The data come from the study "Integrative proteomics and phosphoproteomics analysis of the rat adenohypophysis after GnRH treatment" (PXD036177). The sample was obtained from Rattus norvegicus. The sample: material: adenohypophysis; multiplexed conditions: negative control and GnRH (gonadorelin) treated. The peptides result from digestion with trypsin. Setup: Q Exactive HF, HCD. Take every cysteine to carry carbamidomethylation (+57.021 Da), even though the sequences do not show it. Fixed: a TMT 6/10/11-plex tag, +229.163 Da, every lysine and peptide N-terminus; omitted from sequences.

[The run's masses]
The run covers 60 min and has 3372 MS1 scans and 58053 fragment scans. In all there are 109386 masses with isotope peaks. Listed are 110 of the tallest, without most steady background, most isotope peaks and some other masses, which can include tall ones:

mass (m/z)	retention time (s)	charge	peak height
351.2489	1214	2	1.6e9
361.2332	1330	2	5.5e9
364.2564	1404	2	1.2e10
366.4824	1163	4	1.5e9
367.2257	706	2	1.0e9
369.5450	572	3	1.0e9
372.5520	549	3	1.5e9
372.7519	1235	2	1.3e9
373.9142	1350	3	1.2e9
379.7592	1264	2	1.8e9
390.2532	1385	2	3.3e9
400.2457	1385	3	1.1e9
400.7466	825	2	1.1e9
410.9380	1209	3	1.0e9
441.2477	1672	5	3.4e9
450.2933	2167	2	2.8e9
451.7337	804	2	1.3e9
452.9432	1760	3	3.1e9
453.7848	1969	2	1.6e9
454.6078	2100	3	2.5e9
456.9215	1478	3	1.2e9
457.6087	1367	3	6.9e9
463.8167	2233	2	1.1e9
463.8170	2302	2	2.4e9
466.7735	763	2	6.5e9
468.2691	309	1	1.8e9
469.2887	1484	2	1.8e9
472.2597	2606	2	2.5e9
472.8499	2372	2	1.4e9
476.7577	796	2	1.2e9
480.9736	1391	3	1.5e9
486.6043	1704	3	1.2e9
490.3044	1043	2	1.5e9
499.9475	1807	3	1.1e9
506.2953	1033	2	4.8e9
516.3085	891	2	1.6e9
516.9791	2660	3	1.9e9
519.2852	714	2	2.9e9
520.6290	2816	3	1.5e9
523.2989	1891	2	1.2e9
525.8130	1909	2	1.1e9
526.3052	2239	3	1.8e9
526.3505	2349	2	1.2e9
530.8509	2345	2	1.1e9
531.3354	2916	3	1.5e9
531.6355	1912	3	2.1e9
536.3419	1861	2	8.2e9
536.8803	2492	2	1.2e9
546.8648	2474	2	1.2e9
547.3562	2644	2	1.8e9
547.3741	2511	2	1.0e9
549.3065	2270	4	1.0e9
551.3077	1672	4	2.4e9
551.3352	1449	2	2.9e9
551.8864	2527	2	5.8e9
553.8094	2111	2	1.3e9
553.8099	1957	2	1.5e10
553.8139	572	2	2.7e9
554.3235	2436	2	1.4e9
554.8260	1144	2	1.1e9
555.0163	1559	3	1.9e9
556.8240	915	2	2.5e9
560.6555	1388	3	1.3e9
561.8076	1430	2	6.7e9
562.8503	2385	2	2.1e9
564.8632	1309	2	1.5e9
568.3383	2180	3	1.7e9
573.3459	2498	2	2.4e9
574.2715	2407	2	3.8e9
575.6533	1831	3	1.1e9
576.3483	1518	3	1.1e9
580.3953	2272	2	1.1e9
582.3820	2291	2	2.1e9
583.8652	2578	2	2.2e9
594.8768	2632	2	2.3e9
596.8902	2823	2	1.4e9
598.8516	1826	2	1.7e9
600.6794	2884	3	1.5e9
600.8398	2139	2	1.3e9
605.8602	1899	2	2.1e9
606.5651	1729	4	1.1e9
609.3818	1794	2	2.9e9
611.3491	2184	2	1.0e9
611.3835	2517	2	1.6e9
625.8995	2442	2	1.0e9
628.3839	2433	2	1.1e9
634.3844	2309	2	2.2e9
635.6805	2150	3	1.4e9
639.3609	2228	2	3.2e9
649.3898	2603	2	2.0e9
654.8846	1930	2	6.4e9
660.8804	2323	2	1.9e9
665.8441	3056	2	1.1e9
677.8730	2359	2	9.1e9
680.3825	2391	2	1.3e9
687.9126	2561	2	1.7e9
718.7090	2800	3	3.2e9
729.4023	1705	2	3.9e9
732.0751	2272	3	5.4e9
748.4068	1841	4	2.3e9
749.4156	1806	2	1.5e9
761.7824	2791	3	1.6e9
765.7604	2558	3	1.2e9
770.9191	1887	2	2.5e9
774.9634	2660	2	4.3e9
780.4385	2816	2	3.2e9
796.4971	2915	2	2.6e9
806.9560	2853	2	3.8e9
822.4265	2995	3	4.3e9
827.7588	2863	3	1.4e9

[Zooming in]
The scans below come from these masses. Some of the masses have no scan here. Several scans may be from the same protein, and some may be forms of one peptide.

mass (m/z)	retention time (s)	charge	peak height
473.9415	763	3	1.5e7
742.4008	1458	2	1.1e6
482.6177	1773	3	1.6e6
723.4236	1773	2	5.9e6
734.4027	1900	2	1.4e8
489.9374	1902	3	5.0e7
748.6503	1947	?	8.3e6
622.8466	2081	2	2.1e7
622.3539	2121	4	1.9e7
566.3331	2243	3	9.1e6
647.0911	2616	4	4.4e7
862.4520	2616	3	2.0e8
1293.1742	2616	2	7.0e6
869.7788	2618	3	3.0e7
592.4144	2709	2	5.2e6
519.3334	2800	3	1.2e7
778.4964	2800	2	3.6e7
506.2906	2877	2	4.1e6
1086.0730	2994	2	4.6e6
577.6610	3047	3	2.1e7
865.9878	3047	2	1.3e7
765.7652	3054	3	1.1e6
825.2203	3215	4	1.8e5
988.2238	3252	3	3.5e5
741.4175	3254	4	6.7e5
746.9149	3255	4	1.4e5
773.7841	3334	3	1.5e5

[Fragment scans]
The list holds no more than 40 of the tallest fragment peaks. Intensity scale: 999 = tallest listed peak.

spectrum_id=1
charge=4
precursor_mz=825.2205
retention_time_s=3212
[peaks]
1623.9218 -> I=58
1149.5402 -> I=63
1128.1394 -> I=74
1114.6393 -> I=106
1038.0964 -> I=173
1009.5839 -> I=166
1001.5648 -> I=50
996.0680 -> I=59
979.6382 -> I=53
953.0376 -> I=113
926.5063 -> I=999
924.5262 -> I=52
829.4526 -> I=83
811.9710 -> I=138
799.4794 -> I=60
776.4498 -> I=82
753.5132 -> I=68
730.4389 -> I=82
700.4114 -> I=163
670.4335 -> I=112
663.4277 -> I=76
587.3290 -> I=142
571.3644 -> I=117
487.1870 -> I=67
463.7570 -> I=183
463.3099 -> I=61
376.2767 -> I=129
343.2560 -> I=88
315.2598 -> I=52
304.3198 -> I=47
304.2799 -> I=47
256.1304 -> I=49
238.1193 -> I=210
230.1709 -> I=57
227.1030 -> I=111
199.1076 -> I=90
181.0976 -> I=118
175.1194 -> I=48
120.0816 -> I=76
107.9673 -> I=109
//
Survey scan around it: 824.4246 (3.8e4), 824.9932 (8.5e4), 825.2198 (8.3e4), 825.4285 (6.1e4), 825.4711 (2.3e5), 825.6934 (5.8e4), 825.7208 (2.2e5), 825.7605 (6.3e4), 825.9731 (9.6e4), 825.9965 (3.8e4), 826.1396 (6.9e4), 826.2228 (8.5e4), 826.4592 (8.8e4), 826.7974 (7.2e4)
Assignment: ILDVPVLLTEHYPQGLGPTVPELGAQGVR
Probability: 0.99
From: Isochorismatase domain-containing protein 2 (Isoc2, Q5U3Z3)
Peak identities: 175.1194 y_1; 181.0976 internal PT-18; 199.1076 internal PT; 227.1030 internal PE; 230.1709 whole tag; 238.1193 internal GPT-18; 256.1304 internal GPT; 315.2598 a_1; 343.2560 b_1; 463.7570 y_9^2; 571.3644 b_3; 587.3290 y_6; 670.4335 b_4; 700.4114 y_7; 730.4389 b_11^2; 811.9710 b_12^2; 829.4526 y_8; 924.5262 b_14^2; 926.5063 y_9; 953.0376 b_15^2; 979.6382 b_7; 1009.5839 b_16^2; 1038.0964 b_17^2; 1128.1394 b_19-18^2

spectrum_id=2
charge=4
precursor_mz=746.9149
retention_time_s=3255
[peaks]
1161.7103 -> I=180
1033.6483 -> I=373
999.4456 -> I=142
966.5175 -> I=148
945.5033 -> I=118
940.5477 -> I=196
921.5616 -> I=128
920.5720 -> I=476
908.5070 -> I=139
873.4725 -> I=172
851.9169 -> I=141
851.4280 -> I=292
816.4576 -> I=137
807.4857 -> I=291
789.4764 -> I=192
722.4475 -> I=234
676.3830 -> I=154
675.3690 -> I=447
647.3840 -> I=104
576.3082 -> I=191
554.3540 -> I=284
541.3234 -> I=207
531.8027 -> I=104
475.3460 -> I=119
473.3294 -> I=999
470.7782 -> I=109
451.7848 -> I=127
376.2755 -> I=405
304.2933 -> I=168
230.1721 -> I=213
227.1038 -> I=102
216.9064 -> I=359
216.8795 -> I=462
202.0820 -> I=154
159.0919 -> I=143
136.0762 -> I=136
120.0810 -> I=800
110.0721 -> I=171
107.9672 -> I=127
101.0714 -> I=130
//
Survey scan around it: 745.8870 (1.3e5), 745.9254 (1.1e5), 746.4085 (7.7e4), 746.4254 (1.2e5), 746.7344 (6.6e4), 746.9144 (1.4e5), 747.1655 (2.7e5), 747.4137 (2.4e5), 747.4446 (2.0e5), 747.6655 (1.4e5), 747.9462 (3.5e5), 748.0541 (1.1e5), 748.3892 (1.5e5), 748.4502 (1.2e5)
Assignment: GPVAPAFALWDGELLTHSGLEVPK and a sodium ion in place of a proton (+21.982 Da), position not fixed by the fragments
Probability: 0.40
Lower-ranked matches: none of these (confidence 0.60)
From: SPRY domain-containing protein 4 (Spryd4, Q4FZT8), if the peptide is right
Peak identities: 110.0721 imm H; 120.0810 imm F; 159.0919 imm W; 230.1721 whole tag; 376.2755 y_1; 470.7782 y_7-18^2; 473.3294 y_2; 554.3540 b_4; 675.3690 y_23^4; 722.4475 b_6; 873.4725 y_14^2; 940.5477 b_8; 966.5175 y_15^2

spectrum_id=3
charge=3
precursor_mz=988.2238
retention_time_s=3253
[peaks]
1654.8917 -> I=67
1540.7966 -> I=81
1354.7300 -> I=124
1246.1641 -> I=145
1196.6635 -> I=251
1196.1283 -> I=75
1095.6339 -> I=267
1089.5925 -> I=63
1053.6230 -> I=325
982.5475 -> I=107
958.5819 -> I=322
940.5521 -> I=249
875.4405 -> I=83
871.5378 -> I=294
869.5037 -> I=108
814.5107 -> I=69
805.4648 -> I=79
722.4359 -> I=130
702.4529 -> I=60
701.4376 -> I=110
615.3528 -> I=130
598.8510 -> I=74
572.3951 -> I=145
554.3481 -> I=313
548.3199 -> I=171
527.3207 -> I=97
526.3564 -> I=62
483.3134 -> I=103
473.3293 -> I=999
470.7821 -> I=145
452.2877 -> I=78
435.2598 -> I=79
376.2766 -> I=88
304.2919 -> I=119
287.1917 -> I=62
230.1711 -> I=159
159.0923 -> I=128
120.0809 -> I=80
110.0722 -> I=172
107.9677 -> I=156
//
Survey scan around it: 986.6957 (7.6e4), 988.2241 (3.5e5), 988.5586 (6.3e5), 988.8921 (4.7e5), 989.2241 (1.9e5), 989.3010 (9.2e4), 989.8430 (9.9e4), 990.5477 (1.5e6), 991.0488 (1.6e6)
Assignment: GPVAPAFALWDGELLTHSGLEVPK
Probability: 0.99
From: SPRY domain-containing protein 4 (Spryd4, Q4FZT8)
Peak identities: 110.0722 imm H; 120.0809 imm F; 159.0923 imm W; 230.1711 whole tag; 287.1917 b_1; 376.2766 y_1; 470.7821 y_7-18^2; 473.3293 y_2; 483.3134 b_3; 526.3564 a_4; 548.3199 y_8^2; 554.3481 b_4; 572.3951 y_3; 598.8510 y_9^2; 701.4376 y_4; 722.4359 b_6; 814.5107 y_5; 869.5037 b_7; 871.5378 y_6; 940.5521 b_8; 958.5819 y_7; 982.5475 prec-17^3; 1053.6230 b_9; 1095.6339 y_8; 1196.1283 b_21^2; 1196.6635 y_9; 1354.7300 b_11; 1540.7966 b_13

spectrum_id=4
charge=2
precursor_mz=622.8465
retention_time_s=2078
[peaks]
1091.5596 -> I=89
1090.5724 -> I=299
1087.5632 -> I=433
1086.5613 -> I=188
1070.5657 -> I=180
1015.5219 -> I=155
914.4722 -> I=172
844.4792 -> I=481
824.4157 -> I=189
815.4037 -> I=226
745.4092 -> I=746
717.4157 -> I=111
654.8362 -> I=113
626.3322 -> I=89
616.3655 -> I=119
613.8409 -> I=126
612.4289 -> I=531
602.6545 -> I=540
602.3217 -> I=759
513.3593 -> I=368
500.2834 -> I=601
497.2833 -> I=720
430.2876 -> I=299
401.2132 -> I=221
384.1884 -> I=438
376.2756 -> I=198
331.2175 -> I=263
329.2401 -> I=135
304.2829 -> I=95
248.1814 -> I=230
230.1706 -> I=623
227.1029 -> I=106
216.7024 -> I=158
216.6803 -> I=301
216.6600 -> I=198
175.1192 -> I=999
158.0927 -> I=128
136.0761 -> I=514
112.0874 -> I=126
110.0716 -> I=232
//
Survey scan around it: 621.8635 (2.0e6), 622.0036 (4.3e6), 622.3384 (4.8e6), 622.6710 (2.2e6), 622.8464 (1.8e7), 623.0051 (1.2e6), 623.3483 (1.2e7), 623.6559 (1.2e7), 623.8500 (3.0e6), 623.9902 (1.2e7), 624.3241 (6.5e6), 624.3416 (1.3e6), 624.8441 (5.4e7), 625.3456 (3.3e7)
Assignment: TVWEVPER
Probability: 0.99
From: Mitogen-activated protein kinase 14 (Mapk14, P70618)
Peak identities: 112.0874 imm R-17; 158.0927 y_1-17; 175.1192 y_1; 227.1029 internal PE; 230.1706 whole tag; 331.2175 b_1; 384.1884 y_3-17; 401.2132 y_3; 430.2876 b_2; 500.2834 y_4; 613.8409 prec-18^2; 616.3655 b_3; 717.4157 a_4; 745.4092 b_4; 815.4037 y_6; 844.4792 b_5; 914.4722 y_7; 1070.5657 b_7

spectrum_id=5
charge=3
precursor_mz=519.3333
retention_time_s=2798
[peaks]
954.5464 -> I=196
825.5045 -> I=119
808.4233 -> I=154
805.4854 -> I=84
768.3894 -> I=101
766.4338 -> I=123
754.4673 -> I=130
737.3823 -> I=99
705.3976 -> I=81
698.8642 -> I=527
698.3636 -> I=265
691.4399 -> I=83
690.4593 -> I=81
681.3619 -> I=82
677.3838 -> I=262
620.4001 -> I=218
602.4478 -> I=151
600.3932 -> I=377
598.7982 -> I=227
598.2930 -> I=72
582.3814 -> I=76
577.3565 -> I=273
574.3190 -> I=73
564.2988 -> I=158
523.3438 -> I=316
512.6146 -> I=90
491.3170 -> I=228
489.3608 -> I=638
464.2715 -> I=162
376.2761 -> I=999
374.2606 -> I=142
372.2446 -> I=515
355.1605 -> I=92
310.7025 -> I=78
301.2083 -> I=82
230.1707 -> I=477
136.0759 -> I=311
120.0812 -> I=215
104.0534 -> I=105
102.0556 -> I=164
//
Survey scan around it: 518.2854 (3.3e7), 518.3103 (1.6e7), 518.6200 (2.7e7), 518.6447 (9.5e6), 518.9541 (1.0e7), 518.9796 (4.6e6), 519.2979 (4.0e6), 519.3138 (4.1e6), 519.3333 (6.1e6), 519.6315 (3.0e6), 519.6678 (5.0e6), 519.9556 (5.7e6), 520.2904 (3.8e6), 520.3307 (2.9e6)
Assignment: LVGTPGAELLK
Probability: 0.98
From: Mitogen-activated protein kinase 14 (Mapk14, P70618)
Peak identities: 102.0556 imm E; 230.1707 whole tag; 355.1605 internal PGAE; 376.2761 y_1; 489.3608 y_2; 582.3814 b_4-18; 600.3932 b_4; 602.4478 y_3; 754.4673 b_6; 825.5045 b_7; 954.5464 b_8

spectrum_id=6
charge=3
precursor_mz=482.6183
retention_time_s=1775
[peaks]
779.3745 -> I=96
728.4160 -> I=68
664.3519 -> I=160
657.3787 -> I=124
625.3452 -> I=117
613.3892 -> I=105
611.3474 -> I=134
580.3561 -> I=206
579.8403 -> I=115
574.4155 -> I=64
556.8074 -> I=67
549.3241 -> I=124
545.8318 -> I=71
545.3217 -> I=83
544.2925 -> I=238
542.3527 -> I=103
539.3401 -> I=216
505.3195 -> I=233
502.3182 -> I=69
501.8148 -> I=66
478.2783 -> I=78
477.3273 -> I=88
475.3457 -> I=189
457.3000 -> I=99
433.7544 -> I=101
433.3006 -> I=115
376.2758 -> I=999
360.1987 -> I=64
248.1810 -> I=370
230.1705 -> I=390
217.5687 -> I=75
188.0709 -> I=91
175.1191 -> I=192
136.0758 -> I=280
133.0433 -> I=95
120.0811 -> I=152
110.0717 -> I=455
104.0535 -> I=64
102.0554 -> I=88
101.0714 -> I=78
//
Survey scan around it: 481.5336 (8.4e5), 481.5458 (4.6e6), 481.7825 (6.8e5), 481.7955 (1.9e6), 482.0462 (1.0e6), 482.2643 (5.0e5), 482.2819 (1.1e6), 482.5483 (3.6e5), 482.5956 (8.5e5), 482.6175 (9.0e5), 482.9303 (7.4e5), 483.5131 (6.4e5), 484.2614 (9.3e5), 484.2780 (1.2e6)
Assignment: ANELANVEK
Probability: 0.99
From: SMCR8-C9orf72 complex subunit (Smcr8, D3ZJR6)
Peak identities: 102.0554 imm E; 230.1705 whole tag; 376.2758 y_1; 505.3195 y_2; 544.2925 b_3; 657.3787 b_4; 728.4160 b_5

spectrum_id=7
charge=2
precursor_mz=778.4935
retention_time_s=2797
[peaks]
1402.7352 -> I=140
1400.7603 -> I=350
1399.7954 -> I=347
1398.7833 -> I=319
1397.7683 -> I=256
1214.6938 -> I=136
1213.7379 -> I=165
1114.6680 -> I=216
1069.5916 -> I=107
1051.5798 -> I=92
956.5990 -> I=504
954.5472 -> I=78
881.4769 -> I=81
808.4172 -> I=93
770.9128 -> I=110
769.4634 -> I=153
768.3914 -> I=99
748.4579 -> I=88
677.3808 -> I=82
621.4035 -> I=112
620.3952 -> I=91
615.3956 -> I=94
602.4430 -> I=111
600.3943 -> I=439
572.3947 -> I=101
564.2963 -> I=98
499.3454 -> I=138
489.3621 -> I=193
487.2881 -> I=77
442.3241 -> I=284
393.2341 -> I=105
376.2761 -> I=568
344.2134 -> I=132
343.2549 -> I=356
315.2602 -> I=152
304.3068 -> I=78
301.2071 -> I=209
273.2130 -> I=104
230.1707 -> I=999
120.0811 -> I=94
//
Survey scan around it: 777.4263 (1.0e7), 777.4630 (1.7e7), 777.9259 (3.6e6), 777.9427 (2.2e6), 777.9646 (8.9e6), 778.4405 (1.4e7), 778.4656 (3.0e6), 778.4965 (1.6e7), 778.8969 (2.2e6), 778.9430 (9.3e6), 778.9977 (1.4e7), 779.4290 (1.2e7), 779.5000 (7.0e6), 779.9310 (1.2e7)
The same neutral mass as scan 5, at another charge and at about the same time. Shared peaks include scan 5's b_4, b_8, y_1, y_2 and y_3.
Assignment: LVGTPGAELLK
Probability: 0.99
From: Mitogen-activated protein kinase 14 (Mapk14, P70618)
Peak identities: 230.1707 whole tag; 315.2602 a_1; 343.2549 b_1; 376.2761 y_1; 442.3241 b_2; 489.3621 y_2; 499.3454 b_3; 572.3947 a_4; 600.3943 b_4; 602.4430 y_3; 954.5472 b_8; 956.5990 y_7; 1114.6680 y_9; 1213.7379 y_10

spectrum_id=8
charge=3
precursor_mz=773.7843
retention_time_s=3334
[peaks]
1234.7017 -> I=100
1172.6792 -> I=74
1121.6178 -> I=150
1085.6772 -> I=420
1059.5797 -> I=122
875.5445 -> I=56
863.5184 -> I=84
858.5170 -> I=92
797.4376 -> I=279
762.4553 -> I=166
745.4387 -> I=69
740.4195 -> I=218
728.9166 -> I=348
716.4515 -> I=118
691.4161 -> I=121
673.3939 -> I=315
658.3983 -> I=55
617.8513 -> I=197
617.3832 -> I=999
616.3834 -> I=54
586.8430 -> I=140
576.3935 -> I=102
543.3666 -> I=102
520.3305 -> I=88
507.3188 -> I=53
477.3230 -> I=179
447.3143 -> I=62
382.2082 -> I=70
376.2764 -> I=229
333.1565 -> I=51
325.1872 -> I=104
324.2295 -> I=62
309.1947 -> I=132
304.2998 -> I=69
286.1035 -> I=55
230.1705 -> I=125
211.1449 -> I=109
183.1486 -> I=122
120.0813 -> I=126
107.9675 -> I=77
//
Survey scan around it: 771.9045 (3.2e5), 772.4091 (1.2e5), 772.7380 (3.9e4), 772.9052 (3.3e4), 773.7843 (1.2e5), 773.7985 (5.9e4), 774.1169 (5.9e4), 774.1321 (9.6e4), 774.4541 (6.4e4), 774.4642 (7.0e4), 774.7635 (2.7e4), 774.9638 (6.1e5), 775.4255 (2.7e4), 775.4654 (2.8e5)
Assignment: TLVN[Deamidated]SISNLVNAFVPSGK
Probability: 0.98
From: Acid ceramidase (Asah1, Q6P7S1)
Peak identities: 120.0813 imm F; 230.1705 whole tag; 309.1947 y_4^2; 333.1565 internal NAF; 376.2764 y_1; 520.3305 y_3; 543.3666 b_3; 617.3832 y_4; 658.3983 b_4; 716.4515 y_5; 745.4387 b_5; 858.5170 b_6; 863.5184 y_6; 1059.5797 b_8; 1172.6792 b_9

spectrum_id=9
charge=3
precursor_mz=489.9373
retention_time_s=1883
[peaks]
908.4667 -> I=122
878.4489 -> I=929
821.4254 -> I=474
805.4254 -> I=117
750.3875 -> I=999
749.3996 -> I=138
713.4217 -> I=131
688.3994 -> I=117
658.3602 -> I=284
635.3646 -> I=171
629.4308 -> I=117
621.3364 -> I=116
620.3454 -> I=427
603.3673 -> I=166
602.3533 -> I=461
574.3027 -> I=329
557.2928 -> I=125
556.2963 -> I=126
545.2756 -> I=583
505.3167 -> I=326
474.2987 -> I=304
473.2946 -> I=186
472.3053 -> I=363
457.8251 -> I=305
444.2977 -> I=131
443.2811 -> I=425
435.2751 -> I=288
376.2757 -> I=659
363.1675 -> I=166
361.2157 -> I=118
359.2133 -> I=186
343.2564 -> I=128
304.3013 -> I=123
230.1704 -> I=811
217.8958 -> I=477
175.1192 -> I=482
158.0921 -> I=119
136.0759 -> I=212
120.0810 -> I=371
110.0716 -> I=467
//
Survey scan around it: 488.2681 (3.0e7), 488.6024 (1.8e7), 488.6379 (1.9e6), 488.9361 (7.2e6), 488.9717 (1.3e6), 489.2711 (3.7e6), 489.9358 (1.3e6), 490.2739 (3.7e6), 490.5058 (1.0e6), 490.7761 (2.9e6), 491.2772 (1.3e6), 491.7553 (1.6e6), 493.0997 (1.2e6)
Assignment: IMQM[Oxidation]VDEK
Probability: 0.99
From: Acid ceramidase (Asah1, Q6P7S1)
Peak identities: 230.1704 whole tag; 343.2564 b_1; 376.2757 y_1; 474.2987 b_2; 505.3167 y_2; 602.3533 b_3; 620.3454 y_3; 749.3996 b_4

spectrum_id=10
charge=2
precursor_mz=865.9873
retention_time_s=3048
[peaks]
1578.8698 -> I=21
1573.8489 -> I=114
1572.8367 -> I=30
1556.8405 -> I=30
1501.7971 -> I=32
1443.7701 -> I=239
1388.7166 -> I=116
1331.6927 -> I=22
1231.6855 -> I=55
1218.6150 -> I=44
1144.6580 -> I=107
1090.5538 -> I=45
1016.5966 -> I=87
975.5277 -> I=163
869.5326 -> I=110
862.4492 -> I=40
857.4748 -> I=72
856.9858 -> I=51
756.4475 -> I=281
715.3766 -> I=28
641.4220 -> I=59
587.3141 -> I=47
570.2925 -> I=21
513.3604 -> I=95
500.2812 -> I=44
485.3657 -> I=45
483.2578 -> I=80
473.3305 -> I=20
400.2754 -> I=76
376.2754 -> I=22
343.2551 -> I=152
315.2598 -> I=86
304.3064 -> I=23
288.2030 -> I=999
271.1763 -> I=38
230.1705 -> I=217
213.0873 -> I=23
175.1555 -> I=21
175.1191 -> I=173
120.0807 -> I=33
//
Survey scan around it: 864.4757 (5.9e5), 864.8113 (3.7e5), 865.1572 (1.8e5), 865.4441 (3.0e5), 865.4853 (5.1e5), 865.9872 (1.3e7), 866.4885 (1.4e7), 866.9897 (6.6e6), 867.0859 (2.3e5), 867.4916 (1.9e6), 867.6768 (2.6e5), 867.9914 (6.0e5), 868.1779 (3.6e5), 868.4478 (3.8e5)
Assignment: LGLQDLFQSPDLR
Probability: 0.99
From: Serpin family F member 2 (Serpinf2, A0A8I6AQI7)
Peak identities: 120.0807 imm F; 175.1191 y_1; 213.0873 internal PD; 230.1705 whole tag; 271.1763 y_2-17; 288.2030 y_2; 315.2598 a_1; 343.2551 b_1; 400.2754 b_2; 483.2578 y_4-17; 485.3657 a_3; 500.2812 y_4; 513.3604 b_3; 570.2925 y_5-17; 587.3141 y_5; 641.4220 b_4; 715.3766 y_6; 756.4475 b_5; 856.9858 prec-18^2; 857.4748 prec-17^2; 862.4492 y_7; 869.5326 b_6; 975.5277 y_8; 1016.5966 b_7; 1090.5538 y_9; 1144.6580 b_8; 1218.6150 y_10; 1231.6855 b_9; 1331.6927 y_11; 1388.7166 y_12; 1443.7701 b_11; 1556.8405 b_12

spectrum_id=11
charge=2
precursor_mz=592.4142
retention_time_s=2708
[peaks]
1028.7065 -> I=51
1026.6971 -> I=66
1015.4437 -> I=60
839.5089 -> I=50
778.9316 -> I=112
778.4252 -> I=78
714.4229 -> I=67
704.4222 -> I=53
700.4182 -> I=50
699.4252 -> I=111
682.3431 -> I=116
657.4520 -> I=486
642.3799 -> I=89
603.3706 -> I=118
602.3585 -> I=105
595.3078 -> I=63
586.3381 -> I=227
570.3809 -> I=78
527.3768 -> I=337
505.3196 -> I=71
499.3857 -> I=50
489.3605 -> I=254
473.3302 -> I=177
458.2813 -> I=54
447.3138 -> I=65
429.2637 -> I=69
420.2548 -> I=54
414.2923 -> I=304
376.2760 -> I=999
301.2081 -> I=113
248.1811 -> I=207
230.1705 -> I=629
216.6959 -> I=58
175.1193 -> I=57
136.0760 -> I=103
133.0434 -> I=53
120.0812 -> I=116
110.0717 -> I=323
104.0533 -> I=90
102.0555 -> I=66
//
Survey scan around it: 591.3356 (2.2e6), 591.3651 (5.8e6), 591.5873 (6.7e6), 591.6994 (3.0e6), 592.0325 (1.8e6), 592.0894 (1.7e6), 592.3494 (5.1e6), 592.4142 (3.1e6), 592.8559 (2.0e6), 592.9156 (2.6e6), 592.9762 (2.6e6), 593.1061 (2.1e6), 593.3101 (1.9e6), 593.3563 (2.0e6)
Assignment: ALIPLAK
Probability: 0.90
From: Transmembrane protein 132A (Tmem132a, Q80WF4)
Peak identities: 230.1705 whole tag; 301.2081 b_1; 376.2760 y_1; 414.2923 b_2; 447.3138 y_2; 499.3857 a_3; 527.3768 b_3; 657.4520 y_4

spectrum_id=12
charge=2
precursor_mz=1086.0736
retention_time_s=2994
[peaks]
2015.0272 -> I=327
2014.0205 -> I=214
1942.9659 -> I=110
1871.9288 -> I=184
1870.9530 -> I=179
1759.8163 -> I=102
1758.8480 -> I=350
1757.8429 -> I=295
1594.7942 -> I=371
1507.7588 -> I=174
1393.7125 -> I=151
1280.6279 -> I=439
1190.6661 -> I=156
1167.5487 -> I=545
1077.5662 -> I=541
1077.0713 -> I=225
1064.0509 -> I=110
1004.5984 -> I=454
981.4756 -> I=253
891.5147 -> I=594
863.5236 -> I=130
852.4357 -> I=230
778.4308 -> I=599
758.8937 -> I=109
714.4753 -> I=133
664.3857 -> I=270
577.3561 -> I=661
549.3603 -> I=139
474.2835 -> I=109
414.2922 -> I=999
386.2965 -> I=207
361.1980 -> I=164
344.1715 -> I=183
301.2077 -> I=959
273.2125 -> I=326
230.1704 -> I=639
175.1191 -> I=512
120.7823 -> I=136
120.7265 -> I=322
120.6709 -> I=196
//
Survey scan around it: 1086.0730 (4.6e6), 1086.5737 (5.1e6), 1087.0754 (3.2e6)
Assignment: ALYSNILGEENTYLWR
Probability: 0.99
From: Solute carrier family 25 member 3 (Slc25a3, P16036)
Peak identities: 175.1191 y_1; 230.1704 whole tag; 273.2125 a_1; 301.2077 b_1; 344.1715 y_2-17; 361.1980 y_2; 386.2965 a_2; 414.2922 b_2; 474.2835 y_3; 549.3603 a_3; 577.3561 b_3; 664.3857 b_4; 778.4308 b_5; 852.4357 y_6; 863.5236 a_6; 891.5147 b_6; 981.4756 y_7; 1004.5984 b_7; 1077.0713 prec-18^2; 1077.5662 prec-17^2; 1167.5487 y_9; 1190.6661 b_9; 1280.6279 y_10; 1393.7125 y_11; 1507.7588 y_12; 1594.7942 y_13; 1757.8429 y_14; 1758.8480 y_14 iso1; 1870.9530 y_15

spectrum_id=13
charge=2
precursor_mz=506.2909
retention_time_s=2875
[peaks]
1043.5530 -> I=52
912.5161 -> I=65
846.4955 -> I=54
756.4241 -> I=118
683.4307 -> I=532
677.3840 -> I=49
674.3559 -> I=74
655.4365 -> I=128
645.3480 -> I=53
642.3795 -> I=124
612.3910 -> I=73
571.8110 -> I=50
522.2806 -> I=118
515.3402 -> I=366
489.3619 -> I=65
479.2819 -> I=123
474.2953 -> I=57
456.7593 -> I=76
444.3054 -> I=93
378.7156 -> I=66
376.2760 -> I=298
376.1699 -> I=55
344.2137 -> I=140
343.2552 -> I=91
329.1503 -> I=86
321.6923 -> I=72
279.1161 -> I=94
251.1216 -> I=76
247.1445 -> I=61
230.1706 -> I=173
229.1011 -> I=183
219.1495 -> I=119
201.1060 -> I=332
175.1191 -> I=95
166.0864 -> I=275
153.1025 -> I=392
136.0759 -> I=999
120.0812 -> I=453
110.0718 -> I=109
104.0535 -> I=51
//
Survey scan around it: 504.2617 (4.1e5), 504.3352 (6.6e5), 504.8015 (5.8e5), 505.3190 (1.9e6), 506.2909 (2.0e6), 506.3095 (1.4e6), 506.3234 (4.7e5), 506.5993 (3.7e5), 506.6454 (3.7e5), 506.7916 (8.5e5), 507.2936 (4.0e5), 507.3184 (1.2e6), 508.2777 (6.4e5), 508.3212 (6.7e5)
Assignment: ITAPAYF
Probability: 0.98
From: Acid ceramidase (Asah1, Q6P7S1)
Peak identities: 120.0812 imm F; 136.0759 imm Y; 166.0864 y_1; 230.1706 whole tag; 329.1503 y_2; 343.2552 b_1; 444.3054 b_2; 515.3402 b_3; 612.3910 b_4; 655.4365 a_5; 683.4307 b_5; 846.4955 b_6

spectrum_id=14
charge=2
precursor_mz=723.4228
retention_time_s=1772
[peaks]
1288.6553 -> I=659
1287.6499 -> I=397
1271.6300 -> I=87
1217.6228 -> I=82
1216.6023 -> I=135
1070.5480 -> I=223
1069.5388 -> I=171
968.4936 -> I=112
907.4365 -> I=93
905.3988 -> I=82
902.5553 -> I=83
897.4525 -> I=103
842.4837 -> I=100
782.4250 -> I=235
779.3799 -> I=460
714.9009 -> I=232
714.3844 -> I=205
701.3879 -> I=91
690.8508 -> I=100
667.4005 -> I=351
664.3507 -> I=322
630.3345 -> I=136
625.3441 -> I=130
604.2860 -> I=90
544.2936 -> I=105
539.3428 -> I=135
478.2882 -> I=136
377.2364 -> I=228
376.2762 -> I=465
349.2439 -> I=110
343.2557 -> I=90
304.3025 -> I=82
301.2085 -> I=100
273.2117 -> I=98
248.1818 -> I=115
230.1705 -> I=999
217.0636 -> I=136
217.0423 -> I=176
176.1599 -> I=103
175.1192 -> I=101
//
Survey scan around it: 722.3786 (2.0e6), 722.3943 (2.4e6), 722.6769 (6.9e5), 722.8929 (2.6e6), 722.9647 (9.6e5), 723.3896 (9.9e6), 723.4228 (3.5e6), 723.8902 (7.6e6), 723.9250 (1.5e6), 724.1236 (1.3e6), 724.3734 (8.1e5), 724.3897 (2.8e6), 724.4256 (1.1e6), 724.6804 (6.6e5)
Assignment: ANELANVEK
Probability: 0.90
From: SMCR8-C9orf72 complex subunit (Smcr8, D3ZJR6)
Peak identities: 230.1705 whole tag; 273.2117 a_1; 301.2085 b_1; 376.2762 y_1; 544.2936 b_3; 714.9009 prec-17^2; 902.5553 y_6
Likely interfering peptide: FTADDQYK, 2+, precursor 723.39. Ions: 478.2882 b_2; 539.3428 y_2; 664.3507 b_4; 667.4005 y_3; 779.3799 b_5; 782.4250 y_4; 897.4525 y_5; 907.4365 b_6; 968.4936 y_6; 1069.5388 y_7

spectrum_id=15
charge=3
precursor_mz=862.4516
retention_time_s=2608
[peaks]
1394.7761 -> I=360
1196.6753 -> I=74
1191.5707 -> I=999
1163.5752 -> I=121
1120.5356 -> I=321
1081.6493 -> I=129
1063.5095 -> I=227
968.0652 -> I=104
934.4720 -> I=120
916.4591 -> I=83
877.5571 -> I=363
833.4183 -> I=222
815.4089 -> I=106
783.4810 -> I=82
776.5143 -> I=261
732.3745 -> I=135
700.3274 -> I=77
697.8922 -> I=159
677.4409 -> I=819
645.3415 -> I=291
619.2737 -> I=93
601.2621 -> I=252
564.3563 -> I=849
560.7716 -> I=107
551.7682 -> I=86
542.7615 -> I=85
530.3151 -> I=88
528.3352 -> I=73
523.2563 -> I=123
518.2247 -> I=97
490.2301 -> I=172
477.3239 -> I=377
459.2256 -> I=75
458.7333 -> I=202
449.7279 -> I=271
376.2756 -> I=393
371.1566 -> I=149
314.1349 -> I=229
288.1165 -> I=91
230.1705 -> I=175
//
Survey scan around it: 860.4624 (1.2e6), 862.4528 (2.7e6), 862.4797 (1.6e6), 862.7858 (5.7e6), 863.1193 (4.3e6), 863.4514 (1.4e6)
Assignment: AASADSTTEGAPTDGFTVLSTK
Probability: 0.99
From: Core histone macro-H2A.1 (Macroh2a1, Q02874)
Peak identities: 230.1705 whole tag; 314.1349 internal PTD; 371.1566 internal PTDG; 376.2756 y_1; 477.3239 y_2; 518.2247 internal PTDGF; 530.3151 b_4; 564.3563 y_3; 619.2737 internal PTDGFT; 645.3415 b_5; 677.4409 y_4; 697.8922 y_11^2; 732.3745 b_6; 776.5143 y_5; 815.4089 b_7-18; 833.4183 b_7; 877.5571 y_6; 916.4591 b_8-18; 934.4720 b_8; 1063.5095 b_9; 1081.6493 y_8; 1120.5356 b_10; 1163.5752 a_11; 1191.5707 b_11; 1196.6753 y_9; 1394.7761 y_11

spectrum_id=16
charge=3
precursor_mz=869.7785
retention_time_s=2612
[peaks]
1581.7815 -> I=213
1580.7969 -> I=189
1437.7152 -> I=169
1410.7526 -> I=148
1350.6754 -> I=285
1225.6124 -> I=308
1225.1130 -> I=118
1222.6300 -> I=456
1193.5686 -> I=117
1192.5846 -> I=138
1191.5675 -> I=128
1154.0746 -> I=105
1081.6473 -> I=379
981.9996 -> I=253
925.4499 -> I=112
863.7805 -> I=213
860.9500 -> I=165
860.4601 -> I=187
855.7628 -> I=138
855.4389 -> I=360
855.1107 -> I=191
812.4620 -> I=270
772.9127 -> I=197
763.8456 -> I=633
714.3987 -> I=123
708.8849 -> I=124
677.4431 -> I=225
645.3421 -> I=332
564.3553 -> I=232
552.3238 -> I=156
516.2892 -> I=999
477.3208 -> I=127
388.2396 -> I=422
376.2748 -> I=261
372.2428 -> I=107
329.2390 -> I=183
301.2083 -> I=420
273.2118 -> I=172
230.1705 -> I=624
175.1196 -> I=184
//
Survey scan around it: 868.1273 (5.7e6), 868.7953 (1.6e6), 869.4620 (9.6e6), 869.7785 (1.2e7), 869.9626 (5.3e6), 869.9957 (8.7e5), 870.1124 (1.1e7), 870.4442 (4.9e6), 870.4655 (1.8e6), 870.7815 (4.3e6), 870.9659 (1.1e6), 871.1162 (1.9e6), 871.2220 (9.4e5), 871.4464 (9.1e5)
Assignment: AASADSTTEGAPTDGFTVLSTK and a sodium ion in place of a proton (+21.982 Da), position not fixed by the fragments
Probability: 0.40
Lower-ranked matches: none of these (confidence 0.60)
From: Core histone macro-H2A.1 (Macroh2a1, Q02874), if the peptide is right
Peak identities: 230.1705 whole tag; 273.2118 a_1; 301.2083 b_1; 372.2428 b_2; 376.2748 y_1; 477.3208 y_2; 564.3553 y_3; 645.3421 b_5; 677.4431 y_4; 708.8849 y_11^2; 772.9127 y_13^2; 863.7805 prec-18^3; 981.9996 y_17^2; 1081.6473 y_8; 1154.0746 y_21^2; 1191.5675 b_11

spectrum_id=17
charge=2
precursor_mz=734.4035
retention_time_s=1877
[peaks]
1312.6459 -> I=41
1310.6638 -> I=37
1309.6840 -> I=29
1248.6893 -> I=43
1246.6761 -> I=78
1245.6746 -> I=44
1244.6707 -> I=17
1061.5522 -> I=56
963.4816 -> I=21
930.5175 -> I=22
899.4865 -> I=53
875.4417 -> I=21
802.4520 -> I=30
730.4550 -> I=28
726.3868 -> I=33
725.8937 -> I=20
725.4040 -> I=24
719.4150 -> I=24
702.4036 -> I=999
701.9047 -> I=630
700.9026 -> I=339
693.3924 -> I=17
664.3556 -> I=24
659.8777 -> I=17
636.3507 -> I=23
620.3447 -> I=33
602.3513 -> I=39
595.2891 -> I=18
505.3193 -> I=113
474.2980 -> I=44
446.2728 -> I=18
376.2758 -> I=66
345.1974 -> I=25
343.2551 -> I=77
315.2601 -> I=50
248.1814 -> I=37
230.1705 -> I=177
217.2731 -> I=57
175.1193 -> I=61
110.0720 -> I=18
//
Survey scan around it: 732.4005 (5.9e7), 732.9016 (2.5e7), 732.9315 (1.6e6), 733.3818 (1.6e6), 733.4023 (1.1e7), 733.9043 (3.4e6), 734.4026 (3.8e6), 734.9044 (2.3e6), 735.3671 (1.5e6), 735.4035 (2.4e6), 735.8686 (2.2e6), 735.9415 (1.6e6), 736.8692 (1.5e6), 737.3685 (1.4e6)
The same neutral mass as scan 9, in a different charge state and at about the same time. Recurring here: scan 9's b_1, b_2, b_3, y_1, y_2 and y_3.
Assignment: IMQM[Oxidation]VDEK
Probability: 0.90
From: Acid ceramidase (Asah1, Q6P7S1)
Peak identities: 230.1705 whole tag; 315.2601 a_1; 343.2551 b_1; 376.2758 y_1; 474.2980 b_2; 505.3193 y_2; 602.3513 b_3; 620.3447 y_3; 702.4036 prec-64^2; 719.4150 y_4; 725.4040 prec-18^2; 725.8937 prec-17^2; 802.4520 y_5-64; 899.4865 b_6-64; 963.4816 b_6; 1061.5522 y_7-64

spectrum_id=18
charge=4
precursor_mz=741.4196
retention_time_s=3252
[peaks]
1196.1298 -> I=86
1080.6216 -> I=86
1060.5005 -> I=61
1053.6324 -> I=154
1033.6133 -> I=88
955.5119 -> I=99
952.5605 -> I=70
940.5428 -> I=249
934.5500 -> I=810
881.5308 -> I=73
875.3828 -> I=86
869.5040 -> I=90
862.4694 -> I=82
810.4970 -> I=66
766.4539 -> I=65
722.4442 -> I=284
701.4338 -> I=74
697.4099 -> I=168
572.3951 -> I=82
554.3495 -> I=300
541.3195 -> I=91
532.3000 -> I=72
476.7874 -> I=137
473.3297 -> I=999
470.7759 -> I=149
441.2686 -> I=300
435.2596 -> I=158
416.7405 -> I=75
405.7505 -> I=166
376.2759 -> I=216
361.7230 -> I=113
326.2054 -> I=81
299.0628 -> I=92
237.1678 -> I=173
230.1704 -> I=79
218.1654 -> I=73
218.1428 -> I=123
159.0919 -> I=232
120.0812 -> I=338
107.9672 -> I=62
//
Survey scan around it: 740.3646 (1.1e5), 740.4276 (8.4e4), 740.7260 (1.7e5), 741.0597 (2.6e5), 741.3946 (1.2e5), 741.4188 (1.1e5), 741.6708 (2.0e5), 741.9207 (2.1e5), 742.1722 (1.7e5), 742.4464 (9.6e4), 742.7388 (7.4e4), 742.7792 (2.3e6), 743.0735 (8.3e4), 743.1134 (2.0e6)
Same neutral mass as scan 3, at another charge and at about the same time. Recurring here: scan 3's b_7, b_8, b_9, b_21^2, y_1, y_2, y_3 and y_4.
Assignment: GPVAPAFALWDGELLTHSGLEVPK
Probability: 0.90
From: SPRY domain-containing protein 4 (Spryd4, Q4FZT8)
Peak identities: 120.0812 imm F; 159.0919 imm W; 230.1704 whole tag; 237.1678 y_2^2; 376.2759 y_1; 473.3297 y_2; 554.3495 b_4; 572.3951 y_3; 701.4338 y_4; 722.4442 b_6; 862.4694 y_14^2; 869.5040 b_7; 940.5428 b_8; 955.5119 y_15^2; 1053.6324 b_9; 1196.1298 b_21^2

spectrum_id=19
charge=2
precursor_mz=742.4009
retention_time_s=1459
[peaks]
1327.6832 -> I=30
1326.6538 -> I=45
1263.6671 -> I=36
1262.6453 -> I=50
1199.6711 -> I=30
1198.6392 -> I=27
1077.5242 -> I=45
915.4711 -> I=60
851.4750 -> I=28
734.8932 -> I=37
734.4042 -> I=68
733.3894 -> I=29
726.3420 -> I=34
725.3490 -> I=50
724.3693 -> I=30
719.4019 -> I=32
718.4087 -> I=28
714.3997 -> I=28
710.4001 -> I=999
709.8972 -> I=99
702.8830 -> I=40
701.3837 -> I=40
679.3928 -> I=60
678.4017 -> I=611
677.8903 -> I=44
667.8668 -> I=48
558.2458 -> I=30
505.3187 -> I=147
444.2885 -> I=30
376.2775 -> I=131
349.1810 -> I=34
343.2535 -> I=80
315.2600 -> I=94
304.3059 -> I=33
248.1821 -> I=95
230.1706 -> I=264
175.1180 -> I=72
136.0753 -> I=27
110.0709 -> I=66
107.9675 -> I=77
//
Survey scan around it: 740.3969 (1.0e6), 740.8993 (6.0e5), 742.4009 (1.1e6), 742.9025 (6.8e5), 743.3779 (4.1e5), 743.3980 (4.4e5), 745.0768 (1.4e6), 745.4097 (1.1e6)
Relative to scan 17, the neutral mass is about 15.99 Da heavier. The peaks in common include that scan's b_1, y_1, y_2 and y_4.
Assignment: IM[Oxidation]QM[Oxidation]VDEK
Probability: 0.90
From: Acid ceramidase (Asah1, Q6P7S1)
Peak identities: 230.1706 whole tag; 315.2600 a_1; 343.2535 b_1; 376.2775 y_1; 505.3187 y_2; 701.3837 b_4-64; 710.4001 prec-64^2; 719.4019 y_4; 733.3894 prec-18^2

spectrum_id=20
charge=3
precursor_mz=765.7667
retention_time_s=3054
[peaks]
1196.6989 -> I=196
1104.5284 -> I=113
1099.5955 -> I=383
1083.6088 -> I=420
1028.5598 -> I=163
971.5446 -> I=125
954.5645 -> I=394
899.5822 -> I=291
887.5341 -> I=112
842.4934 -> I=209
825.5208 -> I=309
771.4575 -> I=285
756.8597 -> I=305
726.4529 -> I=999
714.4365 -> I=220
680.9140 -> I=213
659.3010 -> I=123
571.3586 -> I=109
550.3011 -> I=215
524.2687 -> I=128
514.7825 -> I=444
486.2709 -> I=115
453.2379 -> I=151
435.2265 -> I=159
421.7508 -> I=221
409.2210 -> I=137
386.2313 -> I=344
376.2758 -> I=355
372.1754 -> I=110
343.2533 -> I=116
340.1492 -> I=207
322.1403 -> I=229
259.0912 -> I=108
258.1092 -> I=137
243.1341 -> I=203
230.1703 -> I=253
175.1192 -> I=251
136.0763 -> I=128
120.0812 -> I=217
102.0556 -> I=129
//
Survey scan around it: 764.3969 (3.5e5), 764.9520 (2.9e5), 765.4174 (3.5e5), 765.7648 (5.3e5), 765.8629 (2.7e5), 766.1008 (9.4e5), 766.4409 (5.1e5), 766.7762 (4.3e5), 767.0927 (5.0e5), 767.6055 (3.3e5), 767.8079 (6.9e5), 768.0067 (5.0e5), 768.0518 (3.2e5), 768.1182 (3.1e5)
Assignment: IVGSQGAEGALEEVPLEVLR
Probability: 0.99
From: Potential RabGAP (Tbc1d10a, Q566D9)
Peak identities: 102.0556 imm E; 175.1192 y_1; 230.1703 whole tag; 243.1341 internal LE; 258.1092 internal GAE; 259.0912 internal EE; 343.2533 b_1; 372.1754 internal LEE; 714.4365 b_5; 726.4529 y_6; 771.4575 b_6; 825.5208 y_7; 842.4934 b_7; 954.5645 y_8; 971.5446 b_8; 1028.5598 b_9; 1083.6088 y_9; 1099.5955 b_10; 1196.6989 y_10

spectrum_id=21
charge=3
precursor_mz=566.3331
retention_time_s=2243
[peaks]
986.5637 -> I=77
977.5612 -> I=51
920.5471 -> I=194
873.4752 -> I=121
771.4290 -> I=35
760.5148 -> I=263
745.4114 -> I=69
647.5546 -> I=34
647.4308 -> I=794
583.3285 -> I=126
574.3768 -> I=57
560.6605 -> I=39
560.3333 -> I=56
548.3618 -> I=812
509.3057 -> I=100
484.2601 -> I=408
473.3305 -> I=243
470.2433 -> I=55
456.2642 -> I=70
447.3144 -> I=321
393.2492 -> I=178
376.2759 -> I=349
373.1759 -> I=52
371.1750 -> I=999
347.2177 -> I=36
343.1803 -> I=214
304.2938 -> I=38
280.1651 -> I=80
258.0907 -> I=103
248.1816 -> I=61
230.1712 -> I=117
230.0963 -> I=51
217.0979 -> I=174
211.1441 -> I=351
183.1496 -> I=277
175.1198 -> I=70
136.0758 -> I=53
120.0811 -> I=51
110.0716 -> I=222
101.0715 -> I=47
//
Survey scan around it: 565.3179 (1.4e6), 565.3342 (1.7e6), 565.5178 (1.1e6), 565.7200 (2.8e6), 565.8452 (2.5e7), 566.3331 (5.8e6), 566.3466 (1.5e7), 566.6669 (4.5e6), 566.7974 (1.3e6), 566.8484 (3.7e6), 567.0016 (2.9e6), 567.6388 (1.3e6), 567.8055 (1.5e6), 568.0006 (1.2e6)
Assignment: ICLEQLHTPK
Probability: 0.99
From: E3 ubiquitin-protein ligase TRIM56 (Trim56, A6J044)
Peak identities: 101.0715 imm Q; 110.0716 imm H; 230.1712 whole tag; 347.2177 y_4-18^2; 376.2759 y_1; 473.3305 y_2; 560.3333 prec-18^3; 560.6605 prec-17^3; 574.3768 y_3; 745.4114 b_4; 873.4752 b_5; 986.5637 b_6

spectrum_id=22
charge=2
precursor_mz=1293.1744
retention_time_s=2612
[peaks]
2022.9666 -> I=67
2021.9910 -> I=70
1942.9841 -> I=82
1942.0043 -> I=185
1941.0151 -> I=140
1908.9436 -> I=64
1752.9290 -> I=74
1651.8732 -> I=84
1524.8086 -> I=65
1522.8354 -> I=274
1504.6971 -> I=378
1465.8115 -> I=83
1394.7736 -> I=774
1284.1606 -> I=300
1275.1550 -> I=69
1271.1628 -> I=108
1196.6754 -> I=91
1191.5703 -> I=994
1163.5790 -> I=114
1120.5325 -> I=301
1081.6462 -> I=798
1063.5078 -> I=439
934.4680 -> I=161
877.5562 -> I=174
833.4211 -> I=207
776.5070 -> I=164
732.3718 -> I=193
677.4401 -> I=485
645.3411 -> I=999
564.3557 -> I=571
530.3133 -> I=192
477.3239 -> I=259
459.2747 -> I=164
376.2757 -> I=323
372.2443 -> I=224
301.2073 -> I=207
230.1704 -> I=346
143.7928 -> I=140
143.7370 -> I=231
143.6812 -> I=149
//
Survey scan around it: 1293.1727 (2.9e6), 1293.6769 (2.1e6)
The same neutral mass as scan 15, at another charge and at about the same time. Shared peaks include that scan's y_2, y_3, y_4, y_5, y_6, y_8, y_9 and y_11.
Assignment: AASADSTTEGAPTDGFTVLSTK
Probability: 0.99
From: Core histone macro-H2A.1 (Macroh2a1, Q02874)
Peak identities: 230.1704 whole tag; 301.2073 b_1; 372.2443 b_2; 376.2757 y_1; 459.2747 b_3; 477.3239 y_2; 530.3133 b_4; 564.3557 y_3; 645.3411 b_5; 677.4401 y_4; 732.3718 b_6; 776.5070 y_5; 833.4211 b_7; 877.5562 y_6; 934.4680 b_8; 1063.5078 b_9; 1081.6462 y_8; 1120.5325 b_10; 1163.5790 a_11; 1191.5703 b_11; 1196.6754 y_9; 1284.1606 prec-18^2; 1394.7736 y_11; 1465.8115 y_12; 1504.6971 b_14; 1522.8354 y_13; 1651.8732 y_14; 1752.9290 y_15; 1941.0151 y_17; 1942.0043 y_17 iso1; 2021.9910 b_19

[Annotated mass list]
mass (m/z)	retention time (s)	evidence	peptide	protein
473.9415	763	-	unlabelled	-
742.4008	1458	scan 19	IM[Oxidation]QM[Oxidation]VDEK	Asah1
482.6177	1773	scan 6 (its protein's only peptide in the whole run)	ANELANVEK	Smcr8 (rests on one peptide)
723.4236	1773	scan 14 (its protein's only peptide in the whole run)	ANELANVEK	Smcr8 (rests on one peptide)
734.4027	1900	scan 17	IMQM[Oxidation]VDEK	Asah1
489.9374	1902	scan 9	IMQM[Oxidation]VDEK	Asah1
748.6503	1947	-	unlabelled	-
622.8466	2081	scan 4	TVWEVPER	Mapk14
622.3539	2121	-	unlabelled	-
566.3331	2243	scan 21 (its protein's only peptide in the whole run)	ICLEQLHTPK	Trim56 (rests on one peptide)
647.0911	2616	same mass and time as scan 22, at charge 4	AASADSTTEGAPTDGFTVLSTK	Macroh2a1
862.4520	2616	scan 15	AASADSTTEGAPTDGFTVLSTK	Macroh2a1
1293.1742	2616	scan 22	AASADSTTEGAPTDGFTVLSTK	Macroh2a1
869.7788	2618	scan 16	AASADSTTEGAPTDGFTVLSTK with a sodium ion in place of a proton (+21.982 Da); the site is not settled (only a guess)	Macroh2a1, if the peptide is right
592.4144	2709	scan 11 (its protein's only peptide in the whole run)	ALIPLAK	Tmem132a (rests on one peptide)
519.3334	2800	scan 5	LVGTPGAELLK	Mapk14
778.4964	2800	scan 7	LVGTPGAELLK	Mapk14
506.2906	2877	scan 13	ITAPAYF	Asah1
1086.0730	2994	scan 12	ALYSNILGEENTYLWR	Slc25a3
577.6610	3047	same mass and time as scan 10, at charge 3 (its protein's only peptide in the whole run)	LGLQDLFQSPDLR	Serpinf2 (rests on one peptide)
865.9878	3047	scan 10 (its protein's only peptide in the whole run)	LGLQDLFQSPDLR	Serpinf2 (rests on one peptide)
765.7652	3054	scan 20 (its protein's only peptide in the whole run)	IVGSQGAEGALEEVPLEVLR	Tbc1d10a (rests on one peptide)
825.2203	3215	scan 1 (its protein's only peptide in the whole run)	ILDVPVLLTEHYPQGLGPTVPELGAQGVR	Isoc2 (rests on one peptide)
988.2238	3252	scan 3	GPVAPAFALWDGELLTHSGLEVPK	Spryd4
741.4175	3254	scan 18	GPVAPAFALWDGELLTHSGLEVPK	Spryd4
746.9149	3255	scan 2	GPVAPAFALWDGELLTHSGLEVPK with a sodium ion in place of a proton (+21.982 Da); the site is not settled (only a guess)	Spryd4, if the peptide is right
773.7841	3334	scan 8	TLVN[Deamidated]SISNLVNAFVPSGK	Asah1

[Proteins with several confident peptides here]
- Scans 4, 5 and 7: 2 peptides of Mitogen-activated protein kinase 14 (Mapk14, P70618). These scans cover residues 16-23 and 238-248 of its 360 residues.
- Scans 8, 9, 13, 17 and 19: 3 peptides of Acid ceramidase (Asah1, Q6P7S1). These scans cover residues 74-99 and 274-280 of its 394 residues.